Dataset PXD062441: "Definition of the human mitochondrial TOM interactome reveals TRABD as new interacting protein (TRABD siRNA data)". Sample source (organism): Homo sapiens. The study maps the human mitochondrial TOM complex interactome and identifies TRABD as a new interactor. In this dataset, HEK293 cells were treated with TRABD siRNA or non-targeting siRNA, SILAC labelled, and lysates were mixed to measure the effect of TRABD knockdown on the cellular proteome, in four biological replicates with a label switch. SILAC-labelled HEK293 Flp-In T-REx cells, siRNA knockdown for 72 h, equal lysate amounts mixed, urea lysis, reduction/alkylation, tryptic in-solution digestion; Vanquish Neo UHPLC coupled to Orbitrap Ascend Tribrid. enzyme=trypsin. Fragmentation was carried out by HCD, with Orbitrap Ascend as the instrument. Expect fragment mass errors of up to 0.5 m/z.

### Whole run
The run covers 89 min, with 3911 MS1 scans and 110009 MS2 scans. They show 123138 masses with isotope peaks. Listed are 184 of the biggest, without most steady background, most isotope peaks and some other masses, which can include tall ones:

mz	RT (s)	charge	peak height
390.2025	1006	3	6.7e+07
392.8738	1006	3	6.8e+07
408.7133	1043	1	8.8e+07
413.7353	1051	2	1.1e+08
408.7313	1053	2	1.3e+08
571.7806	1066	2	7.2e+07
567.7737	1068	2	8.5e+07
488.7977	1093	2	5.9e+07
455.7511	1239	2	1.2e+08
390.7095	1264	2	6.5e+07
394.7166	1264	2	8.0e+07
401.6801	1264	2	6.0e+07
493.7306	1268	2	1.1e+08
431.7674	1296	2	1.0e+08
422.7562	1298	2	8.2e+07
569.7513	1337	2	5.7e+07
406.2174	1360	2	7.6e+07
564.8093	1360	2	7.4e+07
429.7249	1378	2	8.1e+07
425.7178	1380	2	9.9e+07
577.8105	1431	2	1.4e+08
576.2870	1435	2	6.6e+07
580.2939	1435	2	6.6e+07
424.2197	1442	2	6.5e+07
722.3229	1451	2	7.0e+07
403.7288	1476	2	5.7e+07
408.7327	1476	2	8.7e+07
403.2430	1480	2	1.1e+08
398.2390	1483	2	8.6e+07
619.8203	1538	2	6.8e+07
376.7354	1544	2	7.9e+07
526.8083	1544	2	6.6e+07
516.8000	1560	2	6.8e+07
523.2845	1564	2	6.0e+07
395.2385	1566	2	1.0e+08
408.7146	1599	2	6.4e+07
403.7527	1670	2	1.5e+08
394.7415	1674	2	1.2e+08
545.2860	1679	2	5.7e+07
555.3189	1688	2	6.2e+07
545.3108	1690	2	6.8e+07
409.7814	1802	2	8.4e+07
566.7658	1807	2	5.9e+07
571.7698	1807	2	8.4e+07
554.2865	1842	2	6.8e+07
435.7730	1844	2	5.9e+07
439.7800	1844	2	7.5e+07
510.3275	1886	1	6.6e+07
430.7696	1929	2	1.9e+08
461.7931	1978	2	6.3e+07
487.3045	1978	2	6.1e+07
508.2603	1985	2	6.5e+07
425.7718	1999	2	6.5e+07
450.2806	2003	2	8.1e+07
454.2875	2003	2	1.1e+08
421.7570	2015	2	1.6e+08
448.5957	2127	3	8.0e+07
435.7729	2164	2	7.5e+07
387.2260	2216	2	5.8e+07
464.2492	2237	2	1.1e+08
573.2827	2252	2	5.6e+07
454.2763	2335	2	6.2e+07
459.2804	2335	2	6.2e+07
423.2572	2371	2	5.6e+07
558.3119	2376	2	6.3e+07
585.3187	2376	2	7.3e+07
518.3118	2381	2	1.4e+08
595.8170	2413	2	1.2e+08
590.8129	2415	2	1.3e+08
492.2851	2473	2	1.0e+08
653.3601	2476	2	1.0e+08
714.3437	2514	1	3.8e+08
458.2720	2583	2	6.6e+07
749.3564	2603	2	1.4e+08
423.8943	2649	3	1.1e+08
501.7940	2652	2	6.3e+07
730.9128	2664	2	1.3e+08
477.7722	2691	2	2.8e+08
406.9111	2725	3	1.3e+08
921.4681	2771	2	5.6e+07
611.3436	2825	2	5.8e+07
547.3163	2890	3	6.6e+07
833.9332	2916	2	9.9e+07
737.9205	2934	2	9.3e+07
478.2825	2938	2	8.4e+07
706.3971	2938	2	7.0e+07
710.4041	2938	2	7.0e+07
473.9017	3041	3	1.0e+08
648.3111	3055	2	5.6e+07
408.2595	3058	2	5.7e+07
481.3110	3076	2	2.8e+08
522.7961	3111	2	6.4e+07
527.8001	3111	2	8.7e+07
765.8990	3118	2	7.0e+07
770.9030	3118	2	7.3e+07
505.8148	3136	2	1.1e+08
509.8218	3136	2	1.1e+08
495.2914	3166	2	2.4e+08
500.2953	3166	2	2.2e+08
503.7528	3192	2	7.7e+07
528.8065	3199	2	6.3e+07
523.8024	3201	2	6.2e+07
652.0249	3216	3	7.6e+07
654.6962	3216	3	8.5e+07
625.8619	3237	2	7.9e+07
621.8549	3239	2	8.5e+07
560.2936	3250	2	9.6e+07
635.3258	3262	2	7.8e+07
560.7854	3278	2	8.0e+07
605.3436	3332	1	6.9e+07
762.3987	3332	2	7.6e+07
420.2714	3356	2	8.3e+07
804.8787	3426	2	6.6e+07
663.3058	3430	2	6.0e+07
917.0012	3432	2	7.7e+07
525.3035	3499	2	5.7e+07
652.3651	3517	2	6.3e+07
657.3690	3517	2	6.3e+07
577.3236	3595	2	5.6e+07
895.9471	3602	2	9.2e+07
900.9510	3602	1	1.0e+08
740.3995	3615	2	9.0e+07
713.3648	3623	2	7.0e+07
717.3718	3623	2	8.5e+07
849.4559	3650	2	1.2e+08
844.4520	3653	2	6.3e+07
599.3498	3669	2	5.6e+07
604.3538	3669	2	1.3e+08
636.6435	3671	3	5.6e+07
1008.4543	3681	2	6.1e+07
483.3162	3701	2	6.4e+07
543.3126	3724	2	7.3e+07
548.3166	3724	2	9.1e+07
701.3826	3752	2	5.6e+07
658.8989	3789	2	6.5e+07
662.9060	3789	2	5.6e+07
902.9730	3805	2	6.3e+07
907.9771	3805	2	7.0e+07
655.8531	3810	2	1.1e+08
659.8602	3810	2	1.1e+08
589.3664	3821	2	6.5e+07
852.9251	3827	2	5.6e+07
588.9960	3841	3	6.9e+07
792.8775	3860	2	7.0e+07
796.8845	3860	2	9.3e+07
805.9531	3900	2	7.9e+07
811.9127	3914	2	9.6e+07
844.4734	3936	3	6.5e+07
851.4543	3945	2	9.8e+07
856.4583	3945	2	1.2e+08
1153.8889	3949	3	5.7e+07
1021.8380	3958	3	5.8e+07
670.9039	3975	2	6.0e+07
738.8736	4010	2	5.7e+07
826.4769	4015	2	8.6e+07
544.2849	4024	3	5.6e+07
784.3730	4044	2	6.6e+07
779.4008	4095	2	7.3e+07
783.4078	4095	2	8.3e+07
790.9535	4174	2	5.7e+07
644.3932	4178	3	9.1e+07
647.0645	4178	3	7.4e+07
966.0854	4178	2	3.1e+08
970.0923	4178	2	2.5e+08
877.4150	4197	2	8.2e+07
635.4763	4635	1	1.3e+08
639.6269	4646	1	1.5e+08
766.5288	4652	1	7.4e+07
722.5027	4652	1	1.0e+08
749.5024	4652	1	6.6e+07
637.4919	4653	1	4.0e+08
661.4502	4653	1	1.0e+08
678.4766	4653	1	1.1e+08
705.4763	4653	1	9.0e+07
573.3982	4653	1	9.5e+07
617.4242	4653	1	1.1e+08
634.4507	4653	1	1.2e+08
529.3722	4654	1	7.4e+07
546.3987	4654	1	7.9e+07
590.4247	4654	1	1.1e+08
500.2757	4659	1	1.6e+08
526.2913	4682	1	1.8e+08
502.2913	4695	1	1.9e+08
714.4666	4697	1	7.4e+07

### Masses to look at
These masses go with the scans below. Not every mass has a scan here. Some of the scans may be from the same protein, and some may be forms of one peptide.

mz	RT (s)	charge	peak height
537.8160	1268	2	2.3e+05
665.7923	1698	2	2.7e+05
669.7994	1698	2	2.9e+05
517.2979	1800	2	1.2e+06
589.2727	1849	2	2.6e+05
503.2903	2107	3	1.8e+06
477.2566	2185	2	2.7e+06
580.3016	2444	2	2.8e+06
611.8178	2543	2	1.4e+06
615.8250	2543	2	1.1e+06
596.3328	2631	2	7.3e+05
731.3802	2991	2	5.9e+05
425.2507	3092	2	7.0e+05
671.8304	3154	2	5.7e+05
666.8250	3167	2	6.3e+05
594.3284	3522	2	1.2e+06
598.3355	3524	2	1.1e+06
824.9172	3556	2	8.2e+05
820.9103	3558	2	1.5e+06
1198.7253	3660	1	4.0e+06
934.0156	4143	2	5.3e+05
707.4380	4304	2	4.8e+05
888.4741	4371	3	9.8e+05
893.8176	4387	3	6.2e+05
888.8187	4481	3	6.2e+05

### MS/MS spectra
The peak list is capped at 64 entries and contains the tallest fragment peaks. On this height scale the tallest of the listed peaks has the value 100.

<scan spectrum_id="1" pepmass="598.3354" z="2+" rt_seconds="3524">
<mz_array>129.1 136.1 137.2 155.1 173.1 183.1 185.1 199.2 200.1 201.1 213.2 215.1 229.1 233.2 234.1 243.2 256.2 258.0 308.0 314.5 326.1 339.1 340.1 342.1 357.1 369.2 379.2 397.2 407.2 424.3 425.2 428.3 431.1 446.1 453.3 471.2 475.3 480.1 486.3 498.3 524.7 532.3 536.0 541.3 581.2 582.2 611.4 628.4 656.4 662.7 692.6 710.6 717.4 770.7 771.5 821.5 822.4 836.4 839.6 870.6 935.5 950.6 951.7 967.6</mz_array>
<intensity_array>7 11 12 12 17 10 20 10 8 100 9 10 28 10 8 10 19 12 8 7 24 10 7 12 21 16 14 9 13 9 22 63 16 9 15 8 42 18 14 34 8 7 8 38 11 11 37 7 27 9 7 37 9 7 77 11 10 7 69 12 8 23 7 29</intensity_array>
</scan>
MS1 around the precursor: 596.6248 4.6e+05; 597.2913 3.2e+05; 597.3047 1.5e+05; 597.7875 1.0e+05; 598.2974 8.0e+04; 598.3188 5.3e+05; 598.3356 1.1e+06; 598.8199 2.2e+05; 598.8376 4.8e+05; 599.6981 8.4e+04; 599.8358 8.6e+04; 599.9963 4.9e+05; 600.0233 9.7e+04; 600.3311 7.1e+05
Assigned peaks:
y1-H2O	137.2
y1	155.1
a2	201.1
b2	229.1
y2	256.2
b3-H2O	339.1
b3	357.1
y3	369.2
y8-H2O^2	475.3
b4	486.3
y4	498.3
y5	611.4
y6-H2O	692.6
y6	710.6
y7-H2O	821.5
y7	839.6
y8	967.6
Top hit: DLQEVIELTK(+8) [0.99]

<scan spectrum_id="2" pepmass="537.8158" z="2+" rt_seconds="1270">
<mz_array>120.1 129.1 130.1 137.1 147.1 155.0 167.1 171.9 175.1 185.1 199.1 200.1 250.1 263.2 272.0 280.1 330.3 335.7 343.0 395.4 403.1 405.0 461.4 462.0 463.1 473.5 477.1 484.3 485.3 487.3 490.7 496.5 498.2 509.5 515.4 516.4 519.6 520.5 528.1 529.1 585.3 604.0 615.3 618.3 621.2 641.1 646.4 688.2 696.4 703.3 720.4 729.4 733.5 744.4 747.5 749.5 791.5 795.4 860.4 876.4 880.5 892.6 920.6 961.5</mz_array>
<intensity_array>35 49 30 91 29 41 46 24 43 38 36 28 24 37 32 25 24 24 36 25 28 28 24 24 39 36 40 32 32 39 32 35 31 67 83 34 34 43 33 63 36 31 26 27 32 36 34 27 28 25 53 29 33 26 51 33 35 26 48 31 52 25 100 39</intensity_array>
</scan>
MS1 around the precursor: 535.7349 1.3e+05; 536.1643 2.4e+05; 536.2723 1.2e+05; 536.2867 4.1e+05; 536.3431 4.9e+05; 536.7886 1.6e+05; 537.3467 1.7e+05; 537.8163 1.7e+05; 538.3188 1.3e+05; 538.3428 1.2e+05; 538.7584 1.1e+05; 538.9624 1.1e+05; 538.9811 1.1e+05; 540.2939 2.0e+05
Assigned peaks:
y1-H2O	137.1
y1	155.0
b2	280.1
y4	484.3
precursor-H2O^2	529.1
y5	585.3
b6-NH3	703.3
b6	720.4
b7	791.5
y7	795.4
b8	920.6
y8	961.5
Top hit: IR(+10)PLTEAEK(+8) [0.99]

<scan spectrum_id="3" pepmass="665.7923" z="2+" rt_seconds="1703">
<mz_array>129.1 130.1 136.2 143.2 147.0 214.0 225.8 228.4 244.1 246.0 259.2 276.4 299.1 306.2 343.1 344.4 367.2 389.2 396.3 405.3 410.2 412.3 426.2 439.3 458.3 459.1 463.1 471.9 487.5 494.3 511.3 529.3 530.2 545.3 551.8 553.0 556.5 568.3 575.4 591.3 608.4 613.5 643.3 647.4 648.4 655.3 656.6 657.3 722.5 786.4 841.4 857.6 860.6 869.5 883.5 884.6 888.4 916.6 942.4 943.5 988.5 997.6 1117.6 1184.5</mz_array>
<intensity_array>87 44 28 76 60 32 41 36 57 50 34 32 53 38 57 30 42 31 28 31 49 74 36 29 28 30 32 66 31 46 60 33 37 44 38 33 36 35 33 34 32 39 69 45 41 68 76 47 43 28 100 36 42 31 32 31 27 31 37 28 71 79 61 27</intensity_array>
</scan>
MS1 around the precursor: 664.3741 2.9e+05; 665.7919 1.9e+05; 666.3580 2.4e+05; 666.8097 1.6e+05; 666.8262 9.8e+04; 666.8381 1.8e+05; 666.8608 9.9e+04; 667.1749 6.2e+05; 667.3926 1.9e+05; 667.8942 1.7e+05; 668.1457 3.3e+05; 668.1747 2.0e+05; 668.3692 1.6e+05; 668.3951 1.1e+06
Assigned peaks:
y1-H2O	129.1
Y immonium	136.2
y1	147.0
b2	214.0
y2	276.4
b3	343.1
y3	405.3
y4	568.3
y5	655.3
precursor-H2O^2	656.6
y7	841.4
y8	988.5
y9	1117.6
b10	1184.5
Top hit: VNEFGESYEEK [0.99]

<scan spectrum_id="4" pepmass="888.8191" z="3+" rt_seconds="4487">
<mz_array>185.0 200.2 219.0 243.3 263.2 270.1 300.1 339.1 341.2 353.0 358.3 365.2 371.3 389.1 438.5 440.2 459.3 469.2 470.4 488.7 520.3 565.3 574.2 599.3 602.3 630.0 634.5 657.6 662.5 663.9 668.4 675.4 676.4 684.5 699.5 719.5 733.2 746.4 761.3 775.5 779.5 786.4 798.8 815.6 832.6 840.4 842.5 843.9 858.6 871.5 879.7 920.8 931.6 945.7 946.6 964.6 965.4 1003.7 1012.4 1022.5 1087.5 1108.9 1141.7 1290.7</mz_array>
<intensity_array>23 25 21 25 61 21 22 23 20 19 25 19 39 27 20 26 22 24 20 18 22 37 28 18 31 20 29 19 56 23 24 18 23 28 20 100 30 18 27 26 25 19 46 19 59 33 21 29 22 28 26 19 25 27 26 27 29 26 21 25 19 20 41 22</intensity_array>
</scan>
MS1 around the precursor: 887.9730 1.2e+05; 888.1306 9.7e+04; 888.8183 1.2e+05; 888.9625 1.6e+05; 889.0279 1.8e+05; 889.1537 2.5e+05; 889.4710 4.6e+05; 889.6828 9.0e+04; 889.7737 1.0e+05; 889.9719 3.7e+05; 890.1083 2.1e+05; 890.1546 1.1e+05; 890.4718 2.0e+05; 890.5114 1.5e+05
Assigned peaks:
y1	185.0
y5	565.3
b12^2	602.3
y6	662.5
y7	719.5
b8	761.3
y8	832.6
y9	945.7
b18-H2O^2	964.6
y20^2	1087.5
y11	1141.7
Top hit: FSSAVGLVTIVEC(cam)C(cam)PVLLGPPLLGR(+10) [0.90]

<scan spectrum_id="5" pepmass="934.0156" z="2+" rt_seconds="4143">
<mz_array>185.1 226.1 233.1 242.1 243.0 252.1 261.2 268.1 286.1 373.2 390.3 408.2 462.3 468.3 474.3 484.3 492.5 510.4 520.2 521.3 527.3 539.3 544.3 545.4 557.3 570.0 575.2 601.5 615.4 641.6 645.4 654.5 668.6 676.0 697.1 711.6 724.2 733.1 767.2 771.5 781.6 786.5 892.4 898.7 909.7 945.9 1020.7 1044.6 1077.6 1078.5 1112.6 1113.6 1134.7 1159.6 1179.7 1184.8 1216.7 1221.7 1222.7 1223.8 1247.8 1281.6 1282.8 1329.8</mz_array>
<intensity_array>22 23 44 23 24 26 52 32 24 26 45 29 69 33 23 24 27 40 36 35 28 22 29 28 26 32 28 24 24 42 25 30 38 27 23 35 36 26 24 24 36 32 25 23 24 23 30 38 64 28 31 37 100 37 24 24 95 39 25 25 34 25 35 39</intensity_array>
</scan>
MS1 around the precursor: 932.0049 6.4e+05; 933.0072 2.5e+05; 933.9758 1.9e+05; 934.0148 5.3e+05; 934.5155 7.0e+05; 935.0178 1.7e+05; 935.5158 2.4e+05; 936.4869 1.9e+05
Assigned peaks:
a2	233.1
b2-H2O	243.0
y2	252.1
b2	261.2
b3-NH3	373.2
b3	390.3
y4	462.3
y10^2	539.3
y8-NH3	892.4
y8	909.7
y10	1077.6
y10 isotope	1078.5
y11	1134.7
y12	1247.8
Top hit: LFEMVLGPAAYNVPLPK(+8) [0.99]

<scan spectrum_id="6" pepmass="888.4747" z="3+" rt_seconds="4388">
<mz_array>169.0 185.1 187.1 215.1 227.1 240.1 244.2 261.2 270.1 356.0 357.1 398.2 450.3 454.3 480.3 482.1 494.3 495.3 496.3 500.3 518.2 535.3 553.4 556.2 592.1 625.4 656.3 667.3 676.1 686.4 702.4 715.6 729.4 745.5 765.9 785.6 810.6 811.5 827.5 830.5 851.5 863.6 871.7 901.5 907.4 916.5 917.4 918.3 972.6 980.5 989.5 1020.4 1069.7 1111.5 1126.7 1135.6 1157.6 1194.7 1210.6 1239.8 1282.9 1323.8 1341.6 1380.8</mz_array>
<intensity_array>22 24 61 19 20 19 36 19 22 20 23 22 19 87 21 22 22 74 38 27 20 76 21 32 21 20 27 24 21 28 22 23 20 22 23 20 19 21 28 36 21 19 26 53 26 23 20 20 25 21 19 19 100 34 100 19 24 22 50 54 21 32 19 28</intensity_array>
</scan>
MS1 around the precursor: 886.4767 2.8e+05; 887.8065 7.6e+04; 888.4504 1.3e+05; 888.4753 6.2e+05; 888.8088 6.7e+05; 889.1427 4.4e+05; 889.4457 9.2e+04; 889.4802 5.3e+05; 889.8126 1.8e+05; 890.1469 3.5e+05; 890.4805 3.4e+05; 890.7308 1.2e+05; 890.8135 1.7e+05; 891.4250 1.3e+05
Assigned peaks:
a2	187.1
b2	215.1
y2	244.2
y4	454.3
y5-H2O or y10^2	535.3
y5	553.4
y6	667.3
y7	830.5
y8	901.5
y9	972.6
y10	1069.7
y11	1126.7
b10	1194.7
b22^2	1210.6
y12	1239.8
Top hit: TIPYSDKLFEMVLGPAAYNVPLPK [0.99]

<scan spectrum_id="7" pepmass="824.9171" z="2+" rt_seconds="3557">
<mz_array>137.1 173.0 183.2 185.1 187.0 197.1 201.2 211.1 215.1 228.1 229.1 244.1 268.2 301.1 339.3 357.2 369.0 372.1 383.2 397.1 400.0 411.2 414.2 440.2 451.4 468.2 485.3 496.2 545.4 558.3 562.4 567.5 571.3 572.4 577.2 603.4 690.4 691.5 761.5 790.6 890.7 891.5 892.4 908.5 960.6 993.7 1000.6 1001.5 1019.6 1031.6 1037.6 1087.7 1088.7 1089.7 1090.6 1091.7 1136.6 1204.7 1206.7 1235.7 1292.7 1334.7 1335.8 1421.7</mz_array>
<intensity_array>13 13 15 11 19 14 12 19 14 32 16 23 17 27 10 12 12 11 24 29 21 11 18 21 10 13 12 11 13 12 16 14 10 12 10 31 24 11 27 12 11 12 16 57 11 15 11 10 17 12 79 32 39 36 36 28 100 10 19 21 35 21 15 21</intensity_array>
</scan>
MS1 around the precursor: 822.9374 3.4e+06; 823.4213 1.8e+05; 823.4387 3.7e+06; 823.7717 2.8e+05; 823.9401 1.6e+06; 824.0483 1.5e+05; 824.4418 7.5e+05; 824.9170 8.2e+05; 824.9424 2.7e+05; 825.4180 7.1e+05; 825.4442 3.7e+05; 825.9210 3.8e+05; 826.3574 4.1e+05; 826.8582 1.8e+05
Assigned peaks:
y1-H2O	137.1
b2-NH3	211.1
b2	228.1
y2	268.2
b3	357.2
y3	383.2
b4-NH3	397.1
b4	414.2
y4	440.2
a5	485.3
b5-NH3	496.2
y5	603.4
y6	690.4
y6 isotope	691.5
y7	761.5
y8	908.5
y9-H2O	1019.6
y9	1037.6
y10	1136.6
y11	1235.7
y12	1292.7
y13	1421.7
Top hit: LNEGVVEFASYGDLK(+8) [0.99]

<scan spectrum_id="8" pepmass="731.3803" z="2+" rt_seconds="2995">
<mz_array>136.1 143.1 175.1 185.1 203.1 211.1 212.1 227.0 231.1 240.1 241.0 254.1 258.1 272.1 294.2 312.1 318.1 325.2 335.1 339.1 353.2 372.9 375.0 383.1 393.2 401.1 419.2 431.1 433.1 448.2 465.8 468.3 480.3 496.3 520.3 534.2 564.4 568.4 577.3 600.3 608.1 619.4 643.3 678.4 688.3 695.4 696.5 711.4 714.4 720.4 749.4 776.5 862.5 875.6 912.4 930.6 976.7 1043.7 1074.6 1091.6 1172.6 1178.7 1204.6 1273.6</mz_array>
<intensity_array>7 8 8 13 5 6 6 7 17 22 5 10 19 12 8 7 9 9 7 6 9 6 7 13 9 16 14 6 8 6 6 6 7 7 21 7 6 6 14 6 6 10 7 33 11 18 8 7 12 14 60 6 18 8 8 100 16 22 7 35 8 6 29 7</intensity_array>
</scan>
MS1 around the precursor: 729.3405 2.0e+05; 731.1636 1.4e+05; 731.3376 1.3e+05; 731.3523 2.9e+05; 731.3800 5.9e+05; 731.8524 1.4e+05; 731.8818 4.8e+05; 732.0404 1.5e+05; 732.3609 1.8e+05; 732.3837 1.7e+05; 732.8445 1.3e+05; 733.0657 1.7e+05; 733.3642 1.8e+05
Assigned peaks:
Y immonium	136.1
b3-H2O	272.1
b4-H2O	401.1
b4	419.2
y3	433.1
y8^2	465.8
y4	520.3
y5	619.4
y6	720.4
y8-H2O	912.4
y8	930.6
y9	1043.7
y10	1172.6
y11	1273.6
Top hit: STTELPLTVSYDK(+8) [0.99]

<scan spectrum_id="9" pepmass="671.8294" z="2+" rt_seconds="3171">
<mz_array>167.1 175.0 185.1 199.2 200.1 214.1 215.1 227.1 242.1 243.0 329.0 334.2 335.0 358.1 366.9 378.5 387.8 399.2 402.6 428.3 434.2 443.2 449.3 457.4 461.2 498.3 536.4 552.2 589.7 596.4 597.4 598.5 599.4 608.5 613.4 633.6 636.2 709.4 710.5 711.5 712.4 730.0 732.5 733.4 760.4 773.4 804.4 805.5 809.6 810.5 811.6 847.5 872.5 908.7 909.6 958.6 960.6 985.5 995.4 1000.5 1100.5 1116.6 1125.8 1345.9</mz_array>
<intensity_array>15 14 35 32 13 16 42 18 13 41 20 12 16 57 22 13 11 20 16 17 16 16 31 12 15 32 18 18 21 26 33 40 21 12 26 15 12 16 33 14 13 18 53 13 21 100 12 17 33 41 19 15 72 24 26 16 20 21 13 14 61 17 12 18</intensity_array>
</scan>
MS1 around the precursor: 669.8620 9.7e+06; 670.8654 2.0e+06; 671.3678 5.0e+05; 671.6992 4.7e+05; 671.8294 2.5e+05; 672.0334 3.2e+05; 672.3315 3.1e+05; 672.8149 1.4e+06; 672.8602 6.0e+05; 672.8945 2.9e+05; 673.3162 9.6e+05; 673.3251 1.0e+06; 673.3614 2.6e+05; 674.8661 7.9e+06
Assigned peaks:
y1-H2O	167.1
y1	185.1
a2	215.1
b2	243.0
b3	358.1
y3	399.2
a4	443.2
y4	498.3
b5-H2O	552.2
y5	613.4
y6	773.4
y7	872.5
y8	985.5
y9	1100.5
Top hit: LEDLVC(cam)DVVDR(+10) [0.99]

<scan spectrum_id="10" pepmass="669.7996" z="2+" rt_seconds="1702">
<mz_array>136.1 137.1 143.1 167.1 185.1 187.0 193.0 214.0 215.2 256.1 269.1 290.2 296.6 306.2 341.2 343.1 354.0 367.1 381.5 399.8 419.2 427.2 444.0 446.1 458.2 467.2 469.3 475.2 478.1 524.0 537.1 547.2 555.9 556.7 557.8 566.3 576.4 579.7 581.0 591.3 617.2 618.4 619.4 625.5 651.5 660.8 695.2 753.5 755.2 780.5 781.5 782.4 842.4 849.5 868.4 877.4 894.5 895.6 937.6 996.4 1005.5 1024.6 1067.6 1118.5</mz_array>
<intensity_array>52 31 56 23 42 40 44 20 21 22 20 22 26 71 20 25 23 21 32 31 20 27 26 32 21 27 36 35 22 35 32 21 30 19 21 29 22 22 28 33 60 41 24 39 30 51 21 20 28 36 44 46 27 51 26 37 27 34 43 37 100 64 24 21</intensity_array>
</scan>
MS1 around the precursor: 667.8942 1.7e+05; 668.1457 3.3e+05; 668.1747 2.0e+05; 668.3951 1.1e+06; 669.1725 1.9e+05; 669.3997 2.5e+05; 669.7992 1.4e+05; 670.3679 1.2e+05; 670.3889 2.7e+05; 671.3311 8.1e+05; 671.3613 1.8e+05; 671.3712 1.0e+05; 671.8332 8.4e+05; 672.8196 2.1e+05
Assigned peaks:
Y immonium	136.1
b2	214.0
b3	343.1
b5	547.2
y4	576.4
precursor-H2O^2	660.8
y7	849.5
y8	996.4
Top hit: VNEFGESYEEK(+8) [0.40]; else another sequence or form [0.60]

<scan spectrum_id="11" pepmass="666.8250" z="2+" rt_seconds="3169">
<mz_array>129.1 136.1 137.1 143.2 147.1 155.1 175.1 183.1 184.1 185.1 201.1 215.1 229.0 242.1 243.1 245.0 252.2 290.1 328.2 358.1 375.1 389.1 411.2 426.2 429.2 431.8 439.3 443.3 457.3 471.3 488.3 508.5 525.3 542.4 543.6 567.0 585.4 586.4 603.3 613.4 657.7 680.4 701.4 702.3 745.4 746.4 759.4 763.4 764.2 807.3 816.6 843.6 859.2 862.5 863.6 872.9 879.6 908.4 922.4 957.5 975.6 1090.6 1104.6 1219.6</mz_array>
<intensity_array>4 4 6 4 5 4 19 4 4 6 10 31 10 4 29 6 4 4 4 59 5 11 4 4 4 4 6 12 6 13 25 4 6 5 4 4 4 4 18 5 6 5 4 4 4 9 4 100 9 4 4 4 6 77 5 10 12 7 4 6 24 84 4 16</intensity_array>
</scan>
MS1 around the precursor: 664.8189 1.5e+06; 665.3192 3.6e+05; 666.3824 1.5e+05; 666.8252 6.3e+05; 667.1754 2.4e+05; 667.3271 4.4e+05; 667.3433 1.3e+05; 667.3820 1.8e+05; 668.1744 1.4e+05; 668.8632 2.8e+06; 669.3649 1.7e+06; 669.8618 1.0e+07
Relative to scan 9, the neutral mass is about 10.01 Da lighter. The peaks in common include that scan's b2 and b3. Moved by the same mass: that scan's y1 to 175.1, y3 to 389.1, y4 to 488.3, y5 to 603.3, y6 to 763.4.
Assigned peaks:
y1	175.1
a2	215.1
b2	243.1
y2	290.1
b3	358.1
y3	389.1
y7^2	431.8
a4	443.3
b4	471.3
y4	488.3
a5	542.4
y5-H2O	585.4
y5	603.3
y6-H2O	745.4
y6-NH3	746.4
y6	763.4
y6 isotope	764.2
y7	862.5
y7 isotope	863.6
y8-H2O	957.5
y8	975.6
y9	1090.6
y10	1219.6
Top hit: LEDLVC(cam)DVVDR [0.99]

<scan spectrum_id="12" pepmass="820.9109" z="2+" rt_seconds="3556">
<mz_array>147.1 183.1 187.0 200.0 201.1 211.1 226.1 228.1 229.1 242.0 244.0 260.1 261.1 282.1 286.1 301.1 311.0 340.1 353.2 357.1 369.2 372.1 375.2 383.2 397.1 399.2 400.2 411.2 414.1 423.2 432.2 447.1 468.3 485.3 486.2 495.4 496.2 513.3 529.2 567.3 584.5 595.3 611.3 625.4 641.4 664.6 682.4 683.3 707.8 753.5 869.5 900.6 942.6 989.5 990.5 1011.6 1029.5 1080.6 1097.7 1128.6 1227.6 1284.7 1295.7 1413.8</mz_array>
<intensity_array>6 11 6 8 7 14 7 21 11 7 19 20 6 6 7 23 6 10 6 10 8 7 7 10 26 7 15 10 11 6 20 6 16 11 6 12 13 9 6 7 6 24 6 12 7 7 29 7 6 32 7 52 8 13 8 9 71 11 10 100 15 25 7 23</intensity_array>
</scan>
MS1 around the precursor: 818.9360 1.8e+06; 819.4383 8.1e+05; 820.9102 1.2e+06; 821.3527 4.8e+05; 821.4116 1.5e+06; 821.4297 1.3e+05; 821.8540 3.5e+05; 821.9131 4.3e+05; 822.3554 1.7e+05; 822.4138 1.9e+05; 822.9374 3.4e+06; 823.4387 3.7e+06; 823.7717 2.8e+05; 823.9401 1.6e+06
Against scan 7, the neutral mass is about 8.01 Da lighter. The peaks in common include scan 7's b2, b3 and b4. Shifted by that mass: scan 7's y2 to 260.1, y3 to 375.2, y4 to 432.2, y6 to 682.4, y7 to 753.5.
Assigned peaks:
y1	147.1
b2-NH3	211.1
b2	228.1
y2	260.1
b3-NH3	340.1
b3	357.1
y3	375.2
b4-NH3	397.1
b4	414.1
y4	432.2
a5	485.3
b5-H2O	495.4
b5-NH3	496.2
b5	513.3
a6	584.5
y5 or b6-NH3	595.3
y6	682.4
y6 isotope	683.3
y7	753.5
y8	900.6
b9-NH3	942.6
y9-H2O	1011.6
y9	1029.5
y10	1128.6
y11	1227.6
y12	1284.7
y13	1413.8
Top hit: LNEGVVEFASYGDLK [0.99]

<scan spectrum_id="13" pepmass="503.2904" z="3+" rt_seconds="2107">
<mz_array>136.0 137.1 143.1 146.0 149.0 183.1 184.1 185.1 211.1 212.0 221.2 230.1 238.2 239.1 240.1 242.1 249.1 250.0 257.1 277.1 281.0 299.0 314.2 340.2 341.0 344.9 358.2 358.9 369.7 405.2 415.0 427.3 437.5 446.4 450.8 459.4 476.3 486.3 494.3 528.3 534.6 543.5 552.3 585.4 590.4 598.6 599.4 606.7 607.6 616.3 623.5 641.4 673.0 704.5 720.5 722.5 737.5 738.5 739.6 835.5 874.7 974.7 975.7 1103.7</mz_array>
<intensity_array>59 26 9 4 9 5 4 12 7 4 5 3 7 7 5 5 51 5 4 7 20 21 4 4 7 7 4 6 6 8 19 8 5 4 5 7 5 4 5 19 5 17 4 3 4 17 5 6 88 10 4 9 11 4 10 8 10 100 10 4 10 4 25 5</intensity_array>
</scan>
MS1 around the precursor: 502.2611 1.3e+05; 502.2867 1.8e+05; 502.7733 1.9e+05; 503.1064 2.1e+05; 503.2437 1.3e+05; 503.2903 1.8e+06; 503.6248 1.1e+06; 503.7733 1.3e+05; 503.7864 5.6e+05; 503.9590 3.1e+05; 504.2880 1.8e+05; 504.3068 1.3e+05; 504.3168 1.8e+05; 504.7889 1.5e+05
Assigned peaks:
Y immonium	136.0
y1	185.1
a2	249.1
b2	277.1
y2	314.2
y6^2	369.7
b3	405.2
y3	427.3
y4	528.3
y9-H2O^2	543.5
y9^2	552.3
y10-H2O^2	607.6
b5-H2O or y10^2	616.3
y5-H2O	623.5
y5	641.4
y11^2	673.0
y6-H2O	720.5
y6	738.5
y6 isotope	739.6
y7	874.7
y8	975.7
y9	1103.7
Top hit: YIQQTK(+8)PLTLER(+10) [0.99]

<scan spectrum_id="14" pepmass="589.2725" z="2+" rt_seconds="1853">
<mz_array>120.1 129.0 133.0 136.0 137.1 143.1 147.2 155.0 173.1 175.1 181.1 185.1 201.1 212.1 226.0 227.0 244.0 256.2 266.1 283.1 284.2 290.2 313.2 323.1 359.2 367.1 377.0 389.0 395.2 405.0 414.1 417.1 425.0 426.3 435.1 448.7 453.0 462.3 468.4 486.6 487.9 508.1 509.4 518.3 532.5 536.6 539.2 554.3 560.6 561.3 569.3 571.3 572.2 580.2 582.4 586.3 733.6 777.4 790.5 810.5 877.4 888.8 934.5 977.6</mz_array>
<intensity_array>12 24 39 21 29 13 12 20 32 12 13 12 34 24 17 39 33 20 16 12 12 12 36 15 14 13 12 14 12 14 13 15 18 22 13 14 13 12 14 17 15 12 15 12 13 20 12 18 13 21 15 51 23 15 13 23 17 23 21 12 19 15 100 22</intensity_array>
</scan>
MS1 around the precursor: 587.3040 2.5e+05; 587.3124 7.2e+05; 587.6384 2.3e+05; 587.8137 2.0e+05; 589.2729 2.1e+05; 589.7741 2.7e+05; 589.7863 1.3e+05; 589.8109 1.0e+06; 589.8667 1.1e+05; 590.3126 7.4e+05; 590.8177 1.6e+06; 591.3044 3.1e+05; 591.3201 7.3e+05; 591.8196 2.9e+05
Assigned peaks:
F immonium	120.1
y1-H2O	137.1
y1	155.0
y2	212.1
b2	244.0
b3-H2O	283.1
y3	313.2
y4	426.3
y5-NH3	569.3
precursor-H2O^2	580.2
y5	586.3
y7	790.5
y8	877.4
y9	934.5
Top hit: DQGSGFC(cam)ITGK(+8) [0.99]

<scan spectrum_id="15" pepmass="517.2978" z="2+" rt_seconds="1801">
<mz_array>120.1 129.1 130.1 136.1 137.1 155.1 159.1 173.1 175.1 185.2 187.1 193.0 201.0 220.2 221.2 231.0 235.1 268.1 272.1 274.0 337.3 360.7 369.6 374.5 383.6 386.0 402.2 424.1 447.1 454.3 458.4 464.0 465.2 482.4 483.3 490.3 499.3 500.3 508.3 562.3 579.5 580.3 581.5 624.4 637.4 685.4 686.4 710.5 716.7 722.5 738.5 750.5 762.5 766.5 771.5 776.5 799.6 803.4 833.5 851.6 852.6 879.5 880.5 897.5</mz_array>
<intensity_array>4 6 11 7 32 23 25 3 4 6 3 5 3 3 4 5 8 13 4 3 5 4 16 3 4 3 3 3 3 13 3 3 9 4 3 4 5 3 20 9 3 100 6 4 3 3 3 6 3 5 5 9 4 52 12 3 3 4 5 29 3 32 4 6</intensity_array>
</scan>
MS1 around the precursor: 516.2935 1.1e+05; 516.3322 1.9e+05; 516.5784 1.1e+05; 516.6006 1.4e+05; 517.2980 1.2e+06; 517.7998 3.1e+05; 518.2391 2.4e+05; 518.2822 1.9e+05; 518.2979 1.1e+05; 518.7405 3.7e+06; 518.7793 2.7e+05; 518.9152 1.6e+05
Assigned peaks:
y1-H2O	137.1
y1	155.1
W immonium	159.1
y2	268.1
b3	337.3
y3	454.3
b4	465.2
precursor-H2O^2	508.3
b5-H2O	562.3
b5	580.3
b5 isotope	581.5
a6	738.5
y6-H2O	750.5
b6	766.5
a7	851.6
b7	879.5
b7 isotope	880.5
Top hit: R(+10)VAQDWLK(+8) [0.98]

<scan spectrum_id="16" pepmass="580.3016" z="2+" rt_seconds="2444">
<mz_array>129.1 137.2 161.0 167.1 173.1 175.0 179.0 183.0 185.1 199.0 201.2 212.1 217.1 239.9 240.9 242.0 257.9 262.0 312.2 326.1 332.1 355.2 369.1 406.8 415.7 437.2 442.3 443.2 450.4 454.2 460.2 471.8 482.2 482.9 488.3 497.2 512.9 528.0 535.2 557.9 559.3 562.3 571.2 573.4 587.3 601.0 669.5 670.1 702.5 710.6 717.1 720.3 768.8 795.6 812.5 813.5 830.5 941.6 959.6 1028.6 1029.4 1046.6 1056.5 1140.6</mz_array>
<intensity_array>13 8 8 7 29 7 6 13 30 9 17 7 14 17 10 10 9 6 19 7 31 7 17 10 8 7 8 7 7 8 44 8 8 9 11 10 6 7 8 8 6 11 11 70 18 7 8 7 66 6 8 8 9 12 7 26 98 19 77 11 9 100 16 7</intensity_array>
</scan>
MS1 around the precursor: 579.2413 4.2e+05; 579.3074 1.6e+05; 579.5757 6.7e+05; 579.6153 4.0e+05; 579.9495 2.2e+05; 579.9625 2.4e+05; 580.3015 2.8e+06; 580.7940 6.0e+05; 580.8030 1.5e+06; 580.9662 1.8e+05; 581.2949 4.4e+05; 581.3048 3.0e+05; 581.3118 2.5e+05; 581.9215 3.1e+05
Assigned peaks:
y1-H2O	167.1
a2	173.1
y1	185.1
b2	201.2
b3-H2O	312.2
y2	332.1
y6^2	415.7
y3-H2O	442.3
y3	460.2
a5	559.3
precursor-H2O^2	571.2
y4	573.4
b5	587.3
y5	702.5
y6-H2O	812.5
y6-NH3	813.5
y6	830.5
y7-H2O	941.6
y7	959.6
y8-H2O	1028.6
y8	1046.6
Top hit: LSEQELQFR(+10) [0.99]

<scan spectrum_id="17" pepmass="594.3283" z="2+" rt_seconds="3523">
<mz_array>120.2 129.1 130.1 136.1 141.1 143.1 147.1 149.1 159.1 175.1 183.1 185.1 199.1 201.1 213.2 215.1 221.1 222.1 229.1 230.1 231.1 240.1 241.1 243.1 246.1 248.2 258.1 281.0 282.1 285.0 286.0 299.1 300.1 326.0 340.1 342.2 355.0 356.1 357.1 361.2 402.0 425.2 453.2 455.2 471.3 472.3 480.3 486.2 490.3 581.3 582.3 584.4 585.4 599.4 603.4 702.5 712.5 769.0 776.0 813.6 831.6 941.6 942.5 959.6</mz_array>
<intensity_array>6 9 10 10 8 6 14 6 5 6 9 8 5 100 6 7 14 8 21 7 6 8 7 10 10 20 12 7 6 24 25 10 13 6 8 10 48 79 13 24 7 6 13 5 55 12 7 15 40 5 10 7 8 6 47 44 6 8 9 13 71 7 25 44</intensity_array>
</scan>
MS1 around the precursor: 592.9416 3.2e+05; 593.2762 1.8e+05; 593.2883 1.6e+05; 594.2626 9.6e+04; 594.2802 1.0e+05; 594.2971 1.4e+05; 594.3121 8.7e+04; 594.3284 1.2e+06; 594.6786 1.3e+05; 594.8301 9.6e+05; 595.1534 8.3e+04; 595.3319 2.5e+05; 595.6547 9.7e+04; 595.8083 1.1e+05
Compared with scan 1, this peptide measures about 8.01 Da lighter. The peaks in common include scan 1's b2, b3 and b4. Moved by the same mass: scan 1's y1 to 147.1, y2 to 248.2, y3 to 361.2, y4 to 490.3, y5 to 603.4.
Assigned peaks:
y1-H2O	129.1
y1-NH3	130.1
y1	147.1
a2	201.1
b2	229.1
y2	248.2
b3-NH3	340.1
b3	357.1
y3	361.2
y8-H2O^2	471.3
y8^2	480.3
b4	486.2
y4	490.3
y5	603.4
y6	702.5
y7	831.6
y8-H2O	941.6
y8-NH3	942.5
y8	959.6
Top hit: DLQEVIELTK [0.99]

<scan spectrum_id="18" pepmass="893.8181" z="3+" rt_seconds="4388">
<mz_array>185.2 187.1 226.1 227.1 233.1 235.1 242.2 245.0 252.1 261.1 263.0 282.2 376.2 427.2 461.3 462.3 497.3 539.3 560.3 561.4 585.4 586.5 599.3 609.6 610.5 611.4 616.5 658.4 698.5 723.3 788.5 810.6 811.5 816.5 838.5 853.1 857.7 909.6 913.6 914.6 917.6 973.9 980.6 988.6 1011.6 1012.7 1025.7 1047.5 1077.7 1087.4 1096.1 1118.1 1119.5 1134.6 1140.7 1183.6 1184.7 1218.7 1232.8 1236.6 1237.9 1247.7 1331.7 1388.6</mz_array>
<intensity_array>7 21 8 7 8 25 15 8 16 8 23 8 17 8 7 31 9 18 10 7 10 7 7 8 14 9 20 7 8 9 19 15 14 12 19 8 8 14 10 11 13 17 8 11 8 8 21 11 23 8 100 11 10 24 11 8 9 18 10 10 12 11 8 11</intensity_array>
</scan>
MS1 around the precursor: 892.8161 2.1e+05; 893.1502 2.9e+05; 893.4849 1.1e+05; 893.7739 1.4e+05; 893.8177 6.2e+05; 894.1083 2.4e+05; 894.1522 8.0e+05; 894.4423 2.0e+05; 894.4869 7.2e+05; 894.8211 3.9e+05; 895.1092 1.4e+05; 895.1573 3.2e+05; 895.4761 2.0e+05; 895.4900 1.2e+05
Against scan 5, the neutral mass is about 812.42 Da heavier. Shared peaks include that scan's y2, y4, y8, y10, y10^2, y11 and y12.
Assigned peaks:
a2	187.1
y2	252.1
y4	462.3
y10^2	539.3
y6-NH3	658.4
y7	838.5
y8	909.6
y9	980.6
y10	1077.7
y11	1134.6
y21^2 or b10-H2O	1184.7
y12	1247.7
Top hit: TIPYSDK(+8)LFEMVLGPAAYNVPLPK(+8) [0.90]

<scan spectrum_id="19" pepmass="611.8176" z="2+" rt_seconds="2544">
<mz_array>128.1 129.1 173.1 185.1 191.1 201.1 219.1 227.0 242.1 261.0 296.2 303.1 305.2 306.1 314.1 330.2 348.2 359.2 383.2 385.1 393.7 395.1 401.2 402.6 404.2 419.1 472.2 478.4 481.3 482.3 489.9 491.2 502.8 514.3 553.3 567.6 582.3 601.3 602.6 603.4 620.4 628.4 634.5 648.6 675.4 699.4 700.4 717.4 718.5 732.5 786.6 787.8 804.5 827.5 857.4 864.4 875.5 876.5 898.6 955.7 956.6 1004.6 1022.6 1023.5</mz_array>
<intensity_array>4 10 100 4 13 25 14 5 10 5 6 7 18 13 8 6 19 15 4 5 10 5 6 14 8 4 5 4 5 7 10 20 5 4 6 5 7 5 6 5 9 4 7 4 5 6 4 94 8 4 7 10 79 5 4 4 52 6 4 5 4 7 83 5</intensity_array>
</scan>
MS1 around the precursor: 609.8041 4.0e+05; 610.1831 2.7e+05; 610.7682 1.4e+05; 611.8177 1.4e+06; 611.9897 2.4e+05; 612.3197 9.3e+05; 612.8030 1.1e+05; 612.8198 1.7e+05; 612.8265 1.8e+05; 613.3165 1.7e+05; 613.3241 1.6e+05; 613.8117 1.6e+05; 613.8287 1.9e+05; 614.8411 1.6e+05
Assigned peaks:
y1-H2O	129.1
a2	173.1
b2	201.1
y3	305.2
b3-H2O	330.2
b3	348.2
y7^2	359.2
y8-H2O^2	393.7
b4-H2O	401.2
y8^2	402.6
y4	404.2
b4	419.1
a5	478.4
y5	491.2
y6	620.4
y7-H2O	699.4
y7	717.4
y7 isotope	718.5
b7	732.5
y8	804.5
y9-H2O	857.4
y9	875.5
y9 isotope	876.5
y10-H2O	1004.6
y10	1022.6
y10 isotope	1023.5
Top hit: SIFASPESVTGK [0.99]

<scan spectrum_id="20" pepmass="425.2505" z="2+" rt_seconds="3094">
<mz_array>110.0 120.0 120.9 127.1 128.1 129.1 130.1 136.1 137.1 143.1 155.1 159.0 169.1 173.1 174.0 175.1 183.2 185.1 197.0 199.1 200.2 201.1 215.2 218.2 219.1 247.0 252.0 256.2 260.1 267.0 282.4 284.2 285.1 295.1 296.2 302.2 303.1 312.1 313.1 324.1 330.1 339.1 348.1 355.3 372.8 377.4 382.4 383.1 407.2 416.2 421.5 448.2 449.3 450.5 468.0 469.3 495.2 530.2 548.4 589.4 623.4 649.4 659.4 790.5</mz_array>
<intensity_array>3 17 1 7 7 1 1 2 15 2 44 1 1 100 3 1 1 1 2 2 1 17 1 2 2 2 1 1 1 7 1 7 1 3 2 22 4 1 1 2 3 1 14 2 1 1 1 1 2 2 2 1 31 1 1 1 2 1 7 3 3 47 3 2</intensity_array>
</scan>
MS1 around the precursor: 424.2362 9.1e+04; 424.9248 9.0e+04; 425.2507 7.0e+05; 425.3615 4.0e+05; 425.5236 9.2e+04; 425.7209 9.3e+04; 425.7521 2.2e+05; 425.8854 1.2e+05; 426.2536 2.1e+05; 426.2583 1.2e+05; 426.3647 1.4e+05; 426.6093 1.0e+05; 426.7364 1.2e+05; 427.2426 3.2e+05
Assigned peaks:
F immonium	120.0
y1-H2O	137.1
y1	155.1
a2	173.1
b2	201.1
b3 or y2	302.2
precursor-H2O^2	416.2
y3	449.3
y3 isotope	450.5
y5	649.4
Top hit: SITVFFK(+8) [0.98]

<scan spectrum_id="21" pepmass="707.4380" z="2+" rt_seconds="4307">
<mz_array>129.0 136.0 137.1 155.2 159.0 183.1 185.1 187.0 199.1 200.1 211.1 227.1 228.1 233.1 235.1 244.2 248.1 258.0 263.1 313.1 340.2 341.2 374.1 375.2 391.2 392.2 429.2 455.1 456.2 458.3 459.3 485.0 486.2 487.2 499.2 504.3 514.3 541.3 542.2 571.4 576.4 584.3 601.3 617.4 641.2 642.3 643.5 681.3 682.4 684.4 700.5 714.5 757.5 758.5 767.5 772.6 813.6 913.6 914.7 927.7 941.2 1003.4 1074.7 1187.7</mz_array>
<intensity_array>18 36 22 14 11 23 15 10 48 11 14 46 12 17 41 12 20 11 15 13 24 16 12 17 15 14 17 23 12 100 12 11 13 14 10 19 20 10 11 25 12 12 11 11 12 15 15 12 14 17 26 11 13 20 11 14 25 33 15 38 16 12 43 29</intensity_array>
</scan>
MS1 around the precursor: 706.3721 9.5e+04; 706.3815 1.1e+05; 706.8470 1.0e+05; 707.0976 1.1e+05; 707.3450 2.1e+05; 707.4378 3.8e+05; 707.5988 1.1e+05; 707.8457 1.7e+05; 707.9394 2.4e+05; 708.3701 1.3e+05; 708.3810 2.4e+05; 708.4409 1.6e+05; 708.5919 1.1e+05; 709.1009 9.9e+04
Assigned peaks:
y1-H2O	129.0
a2	199.1
b2	227.1
y2	248.1
b3	340.2
y4	458.3
b4	487.2
y5	571.4
b5-NH3	584.3
b5	601.3
y6-H2O	682.4
y6	700.5
b6	714.5
y7	813.6
y8	927.7
y9	1074.7
y10	1187.7
Top hit: ILIFNIEIPITK [0.99]

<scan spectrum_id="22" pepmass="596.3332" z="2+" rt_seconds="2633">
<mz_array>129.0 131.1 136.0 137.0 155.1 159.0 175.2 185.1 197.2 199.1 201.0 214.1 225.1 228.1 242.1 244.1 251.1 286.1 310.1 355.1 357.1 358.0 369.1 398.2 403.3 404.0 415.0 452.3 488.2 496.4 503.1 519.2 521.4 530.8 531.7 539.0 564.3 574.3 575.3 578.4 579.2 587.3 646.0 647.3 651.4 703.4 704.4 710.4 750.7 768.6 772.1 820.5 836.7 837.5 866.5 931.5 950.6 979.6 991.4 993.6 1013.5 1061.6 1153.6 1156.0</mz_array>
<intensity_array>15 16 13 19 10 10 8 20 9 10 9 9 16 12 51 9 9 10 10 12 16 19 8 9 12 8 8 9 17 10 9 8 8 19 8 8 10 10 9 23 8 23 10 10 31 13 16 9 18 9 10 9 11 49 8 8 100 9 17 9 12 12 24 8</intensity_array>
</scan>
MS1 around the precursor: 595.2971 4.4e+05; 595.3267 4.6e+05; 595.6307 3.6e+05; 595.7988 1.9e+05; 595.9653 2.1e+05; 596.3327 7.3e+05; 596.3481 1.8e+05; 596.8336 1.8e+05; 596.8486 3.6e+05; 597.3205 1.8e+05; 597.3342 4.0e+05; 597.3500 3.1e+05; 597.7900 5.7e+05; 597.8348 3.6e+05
Assigned peaks:
Y immonium	136.0
y1	185.1
a2	214.1
b2-NH3	225.1
b2	242.1
y2	286.1
b3	355.1
y4	488.2
precursor-H2O^2	587.3
y5	651.4
b6	704.4
y7	837.5
y8	950.6
y9-NH3	1061.6
Top hit: LQLSVYTTTR(+10) [0.99]

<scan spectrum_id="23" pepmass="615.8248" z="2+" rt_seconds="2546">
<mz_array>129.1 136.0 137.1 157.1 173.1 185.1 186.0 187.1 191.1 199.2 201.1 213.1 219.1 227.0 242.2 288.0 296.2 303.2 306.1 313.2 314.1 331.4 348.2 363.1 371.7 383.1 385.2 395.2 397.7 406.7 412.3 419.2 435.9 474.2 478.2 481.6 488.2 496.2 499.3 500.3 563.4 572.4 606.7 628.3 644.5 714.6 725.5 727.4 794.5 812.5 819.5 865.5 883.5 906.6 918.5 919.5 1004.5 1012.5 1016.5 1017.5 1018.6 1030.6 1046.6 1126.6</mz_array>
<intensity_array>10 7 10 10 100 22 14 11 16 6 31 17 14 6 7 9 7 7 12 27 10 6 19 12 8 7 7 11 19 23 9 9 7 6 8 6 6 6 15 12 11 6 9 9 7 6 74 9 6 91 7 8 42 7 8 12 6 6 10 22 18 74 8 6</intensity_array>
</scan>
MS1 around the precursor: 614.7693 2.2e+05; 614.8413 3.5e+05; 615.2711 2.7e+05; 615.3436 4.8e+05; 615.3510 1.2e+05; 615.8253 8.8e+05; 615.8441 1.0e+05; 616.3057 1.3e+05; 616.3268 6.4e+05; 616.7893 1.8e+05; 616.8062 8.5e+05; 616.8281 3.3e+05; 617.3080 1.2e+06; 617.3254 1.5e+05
Against scan 19, this peptide measures about 8.01 Da heavier. Recurring here: scan 19's b2, b3 and b4. Shifted by that mass: that scan's y3 to 313.2, y4 to 412.3, y5 to 499.3, y6 to 628.3, y7 to 725.5.
Assigned peaks:
y1-H2O	137.1
a2	173.1
b2	201.1
y3-NH3	296.2
y3	313.2
b3	348.2
y4-NH3	395.2
y8^2	406.7
y4	412.3
b4	419.2
b5-H2O	488.2
y5	499.3
y11-H2O^2	563.4
y11^2	572.4
precursor-H2O^2	606.7
y6	628.3
y7	725.5
y8-H2O	794.5
y8	812.5
b8	819.5
y9-H2O	865.5
y9	883.5
b9	918.5
y10-H2O	1012.5
y10	1030.6
y11-NH3	1126.6
Top hit: SIFASPESVTGK(+8) [0.99]

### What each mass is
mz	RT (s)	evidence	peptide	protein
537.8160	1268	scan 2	IR(+10)PLTEAEK(+8)	NOC3L
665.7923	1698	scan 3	VNEFGESYEEK	CLPTM1L
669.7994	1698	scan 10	VNEFGESYEEK(+8) (only a guess)	CLPTM1L, if the peptide is right
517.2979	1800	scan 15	R(+10)VAQDWLK(+8)	IMMT
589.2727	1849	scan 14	DQGSGFC(cam)ITGK(+8)	HBS1L
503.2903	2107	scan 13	YIQQTK(+8)PLTLER(+10)	NUDT21
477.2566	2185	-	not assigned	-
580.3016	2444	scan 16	LSEQELQFR(+10)	IMMT
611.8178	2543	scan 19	SIFASPESVTGK	SMNDC1
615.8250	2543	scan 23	SIFASPESVTGK(+8)	SMNDC1
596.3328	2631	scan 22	LQLSVYTTTR(+10)	CLPTM1L
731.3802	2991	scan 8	STTELPLTVSYDK(+8)	CLPTM1L
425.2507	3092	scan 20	SITVFFK(+8)	SLC16A1
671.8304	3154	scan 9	LEDLVC(cam)DVVDR(+10)	NARS1
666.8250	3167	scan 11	LEDLVC(cam)DVVDR	NARS1
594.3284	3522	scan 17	DLQEVIELTK	SMNDC1
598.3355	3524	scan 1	DLQEVIELTK(+8)	SMNDC1
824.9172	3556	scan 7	LNEGVVEFASYGDLK(+8)	SRSF5
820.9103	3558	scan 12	LNEGVVEFASYGDLK	SRSF5
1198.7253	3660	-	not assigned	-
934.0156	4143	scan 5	LFEMVLGPAAYNVPLPK(+8)	IMMT
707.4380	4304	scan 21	ILIFNIEIPITK	HBS1L
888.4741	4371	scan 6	TIPYSDKLFEMVLGPAAYNVPLPK	IMMT
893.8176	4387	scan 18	TIPYSDK(+8)LFEMVLGPAAYNVPLPK(+8)	IMMT
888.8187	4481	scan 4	FSSAVGLVTIVEC(cam)C(cam)PVLLGPPLLGR(+10)	SLC16A1

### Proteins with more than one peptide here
- Scans 1, 17, 19 and 23: 2 peptides of Survival of motor neuron-related-splicing factor 30 (SMNDC1, O75940). These scans cover residues 38-47 and 197-208 of its 238 residues.
- Scans 3, 8 and 22: 3 peptides of Lipid scramblase CLPTM1L (CLPTM1L, Q96KA5). These scans cover residues 53-62, 231-243 and 520-530 of its 538 residues. Scan 10 may belong here too.
- Scans 4 and 20: 2 peptides of Monocarboxylate transporter 1 (SLC16A1, P53985). These scans cover residues 39-45 and 387-411 of its 500 residues.
- Scans 5, 6, 15, 16 and 18: 4 peptides of MICOS complex subunit MIC60 (IMMT, Q16891). These scans cover residues 78-101, 517-525 and 719-726 of its 758 residues.
- Scans 14 and 21: 2 peptides of HBS1-like protein (HBS1L, Q9Y450). These scans cover residues 498-508 and 585-596 of its 684 residues.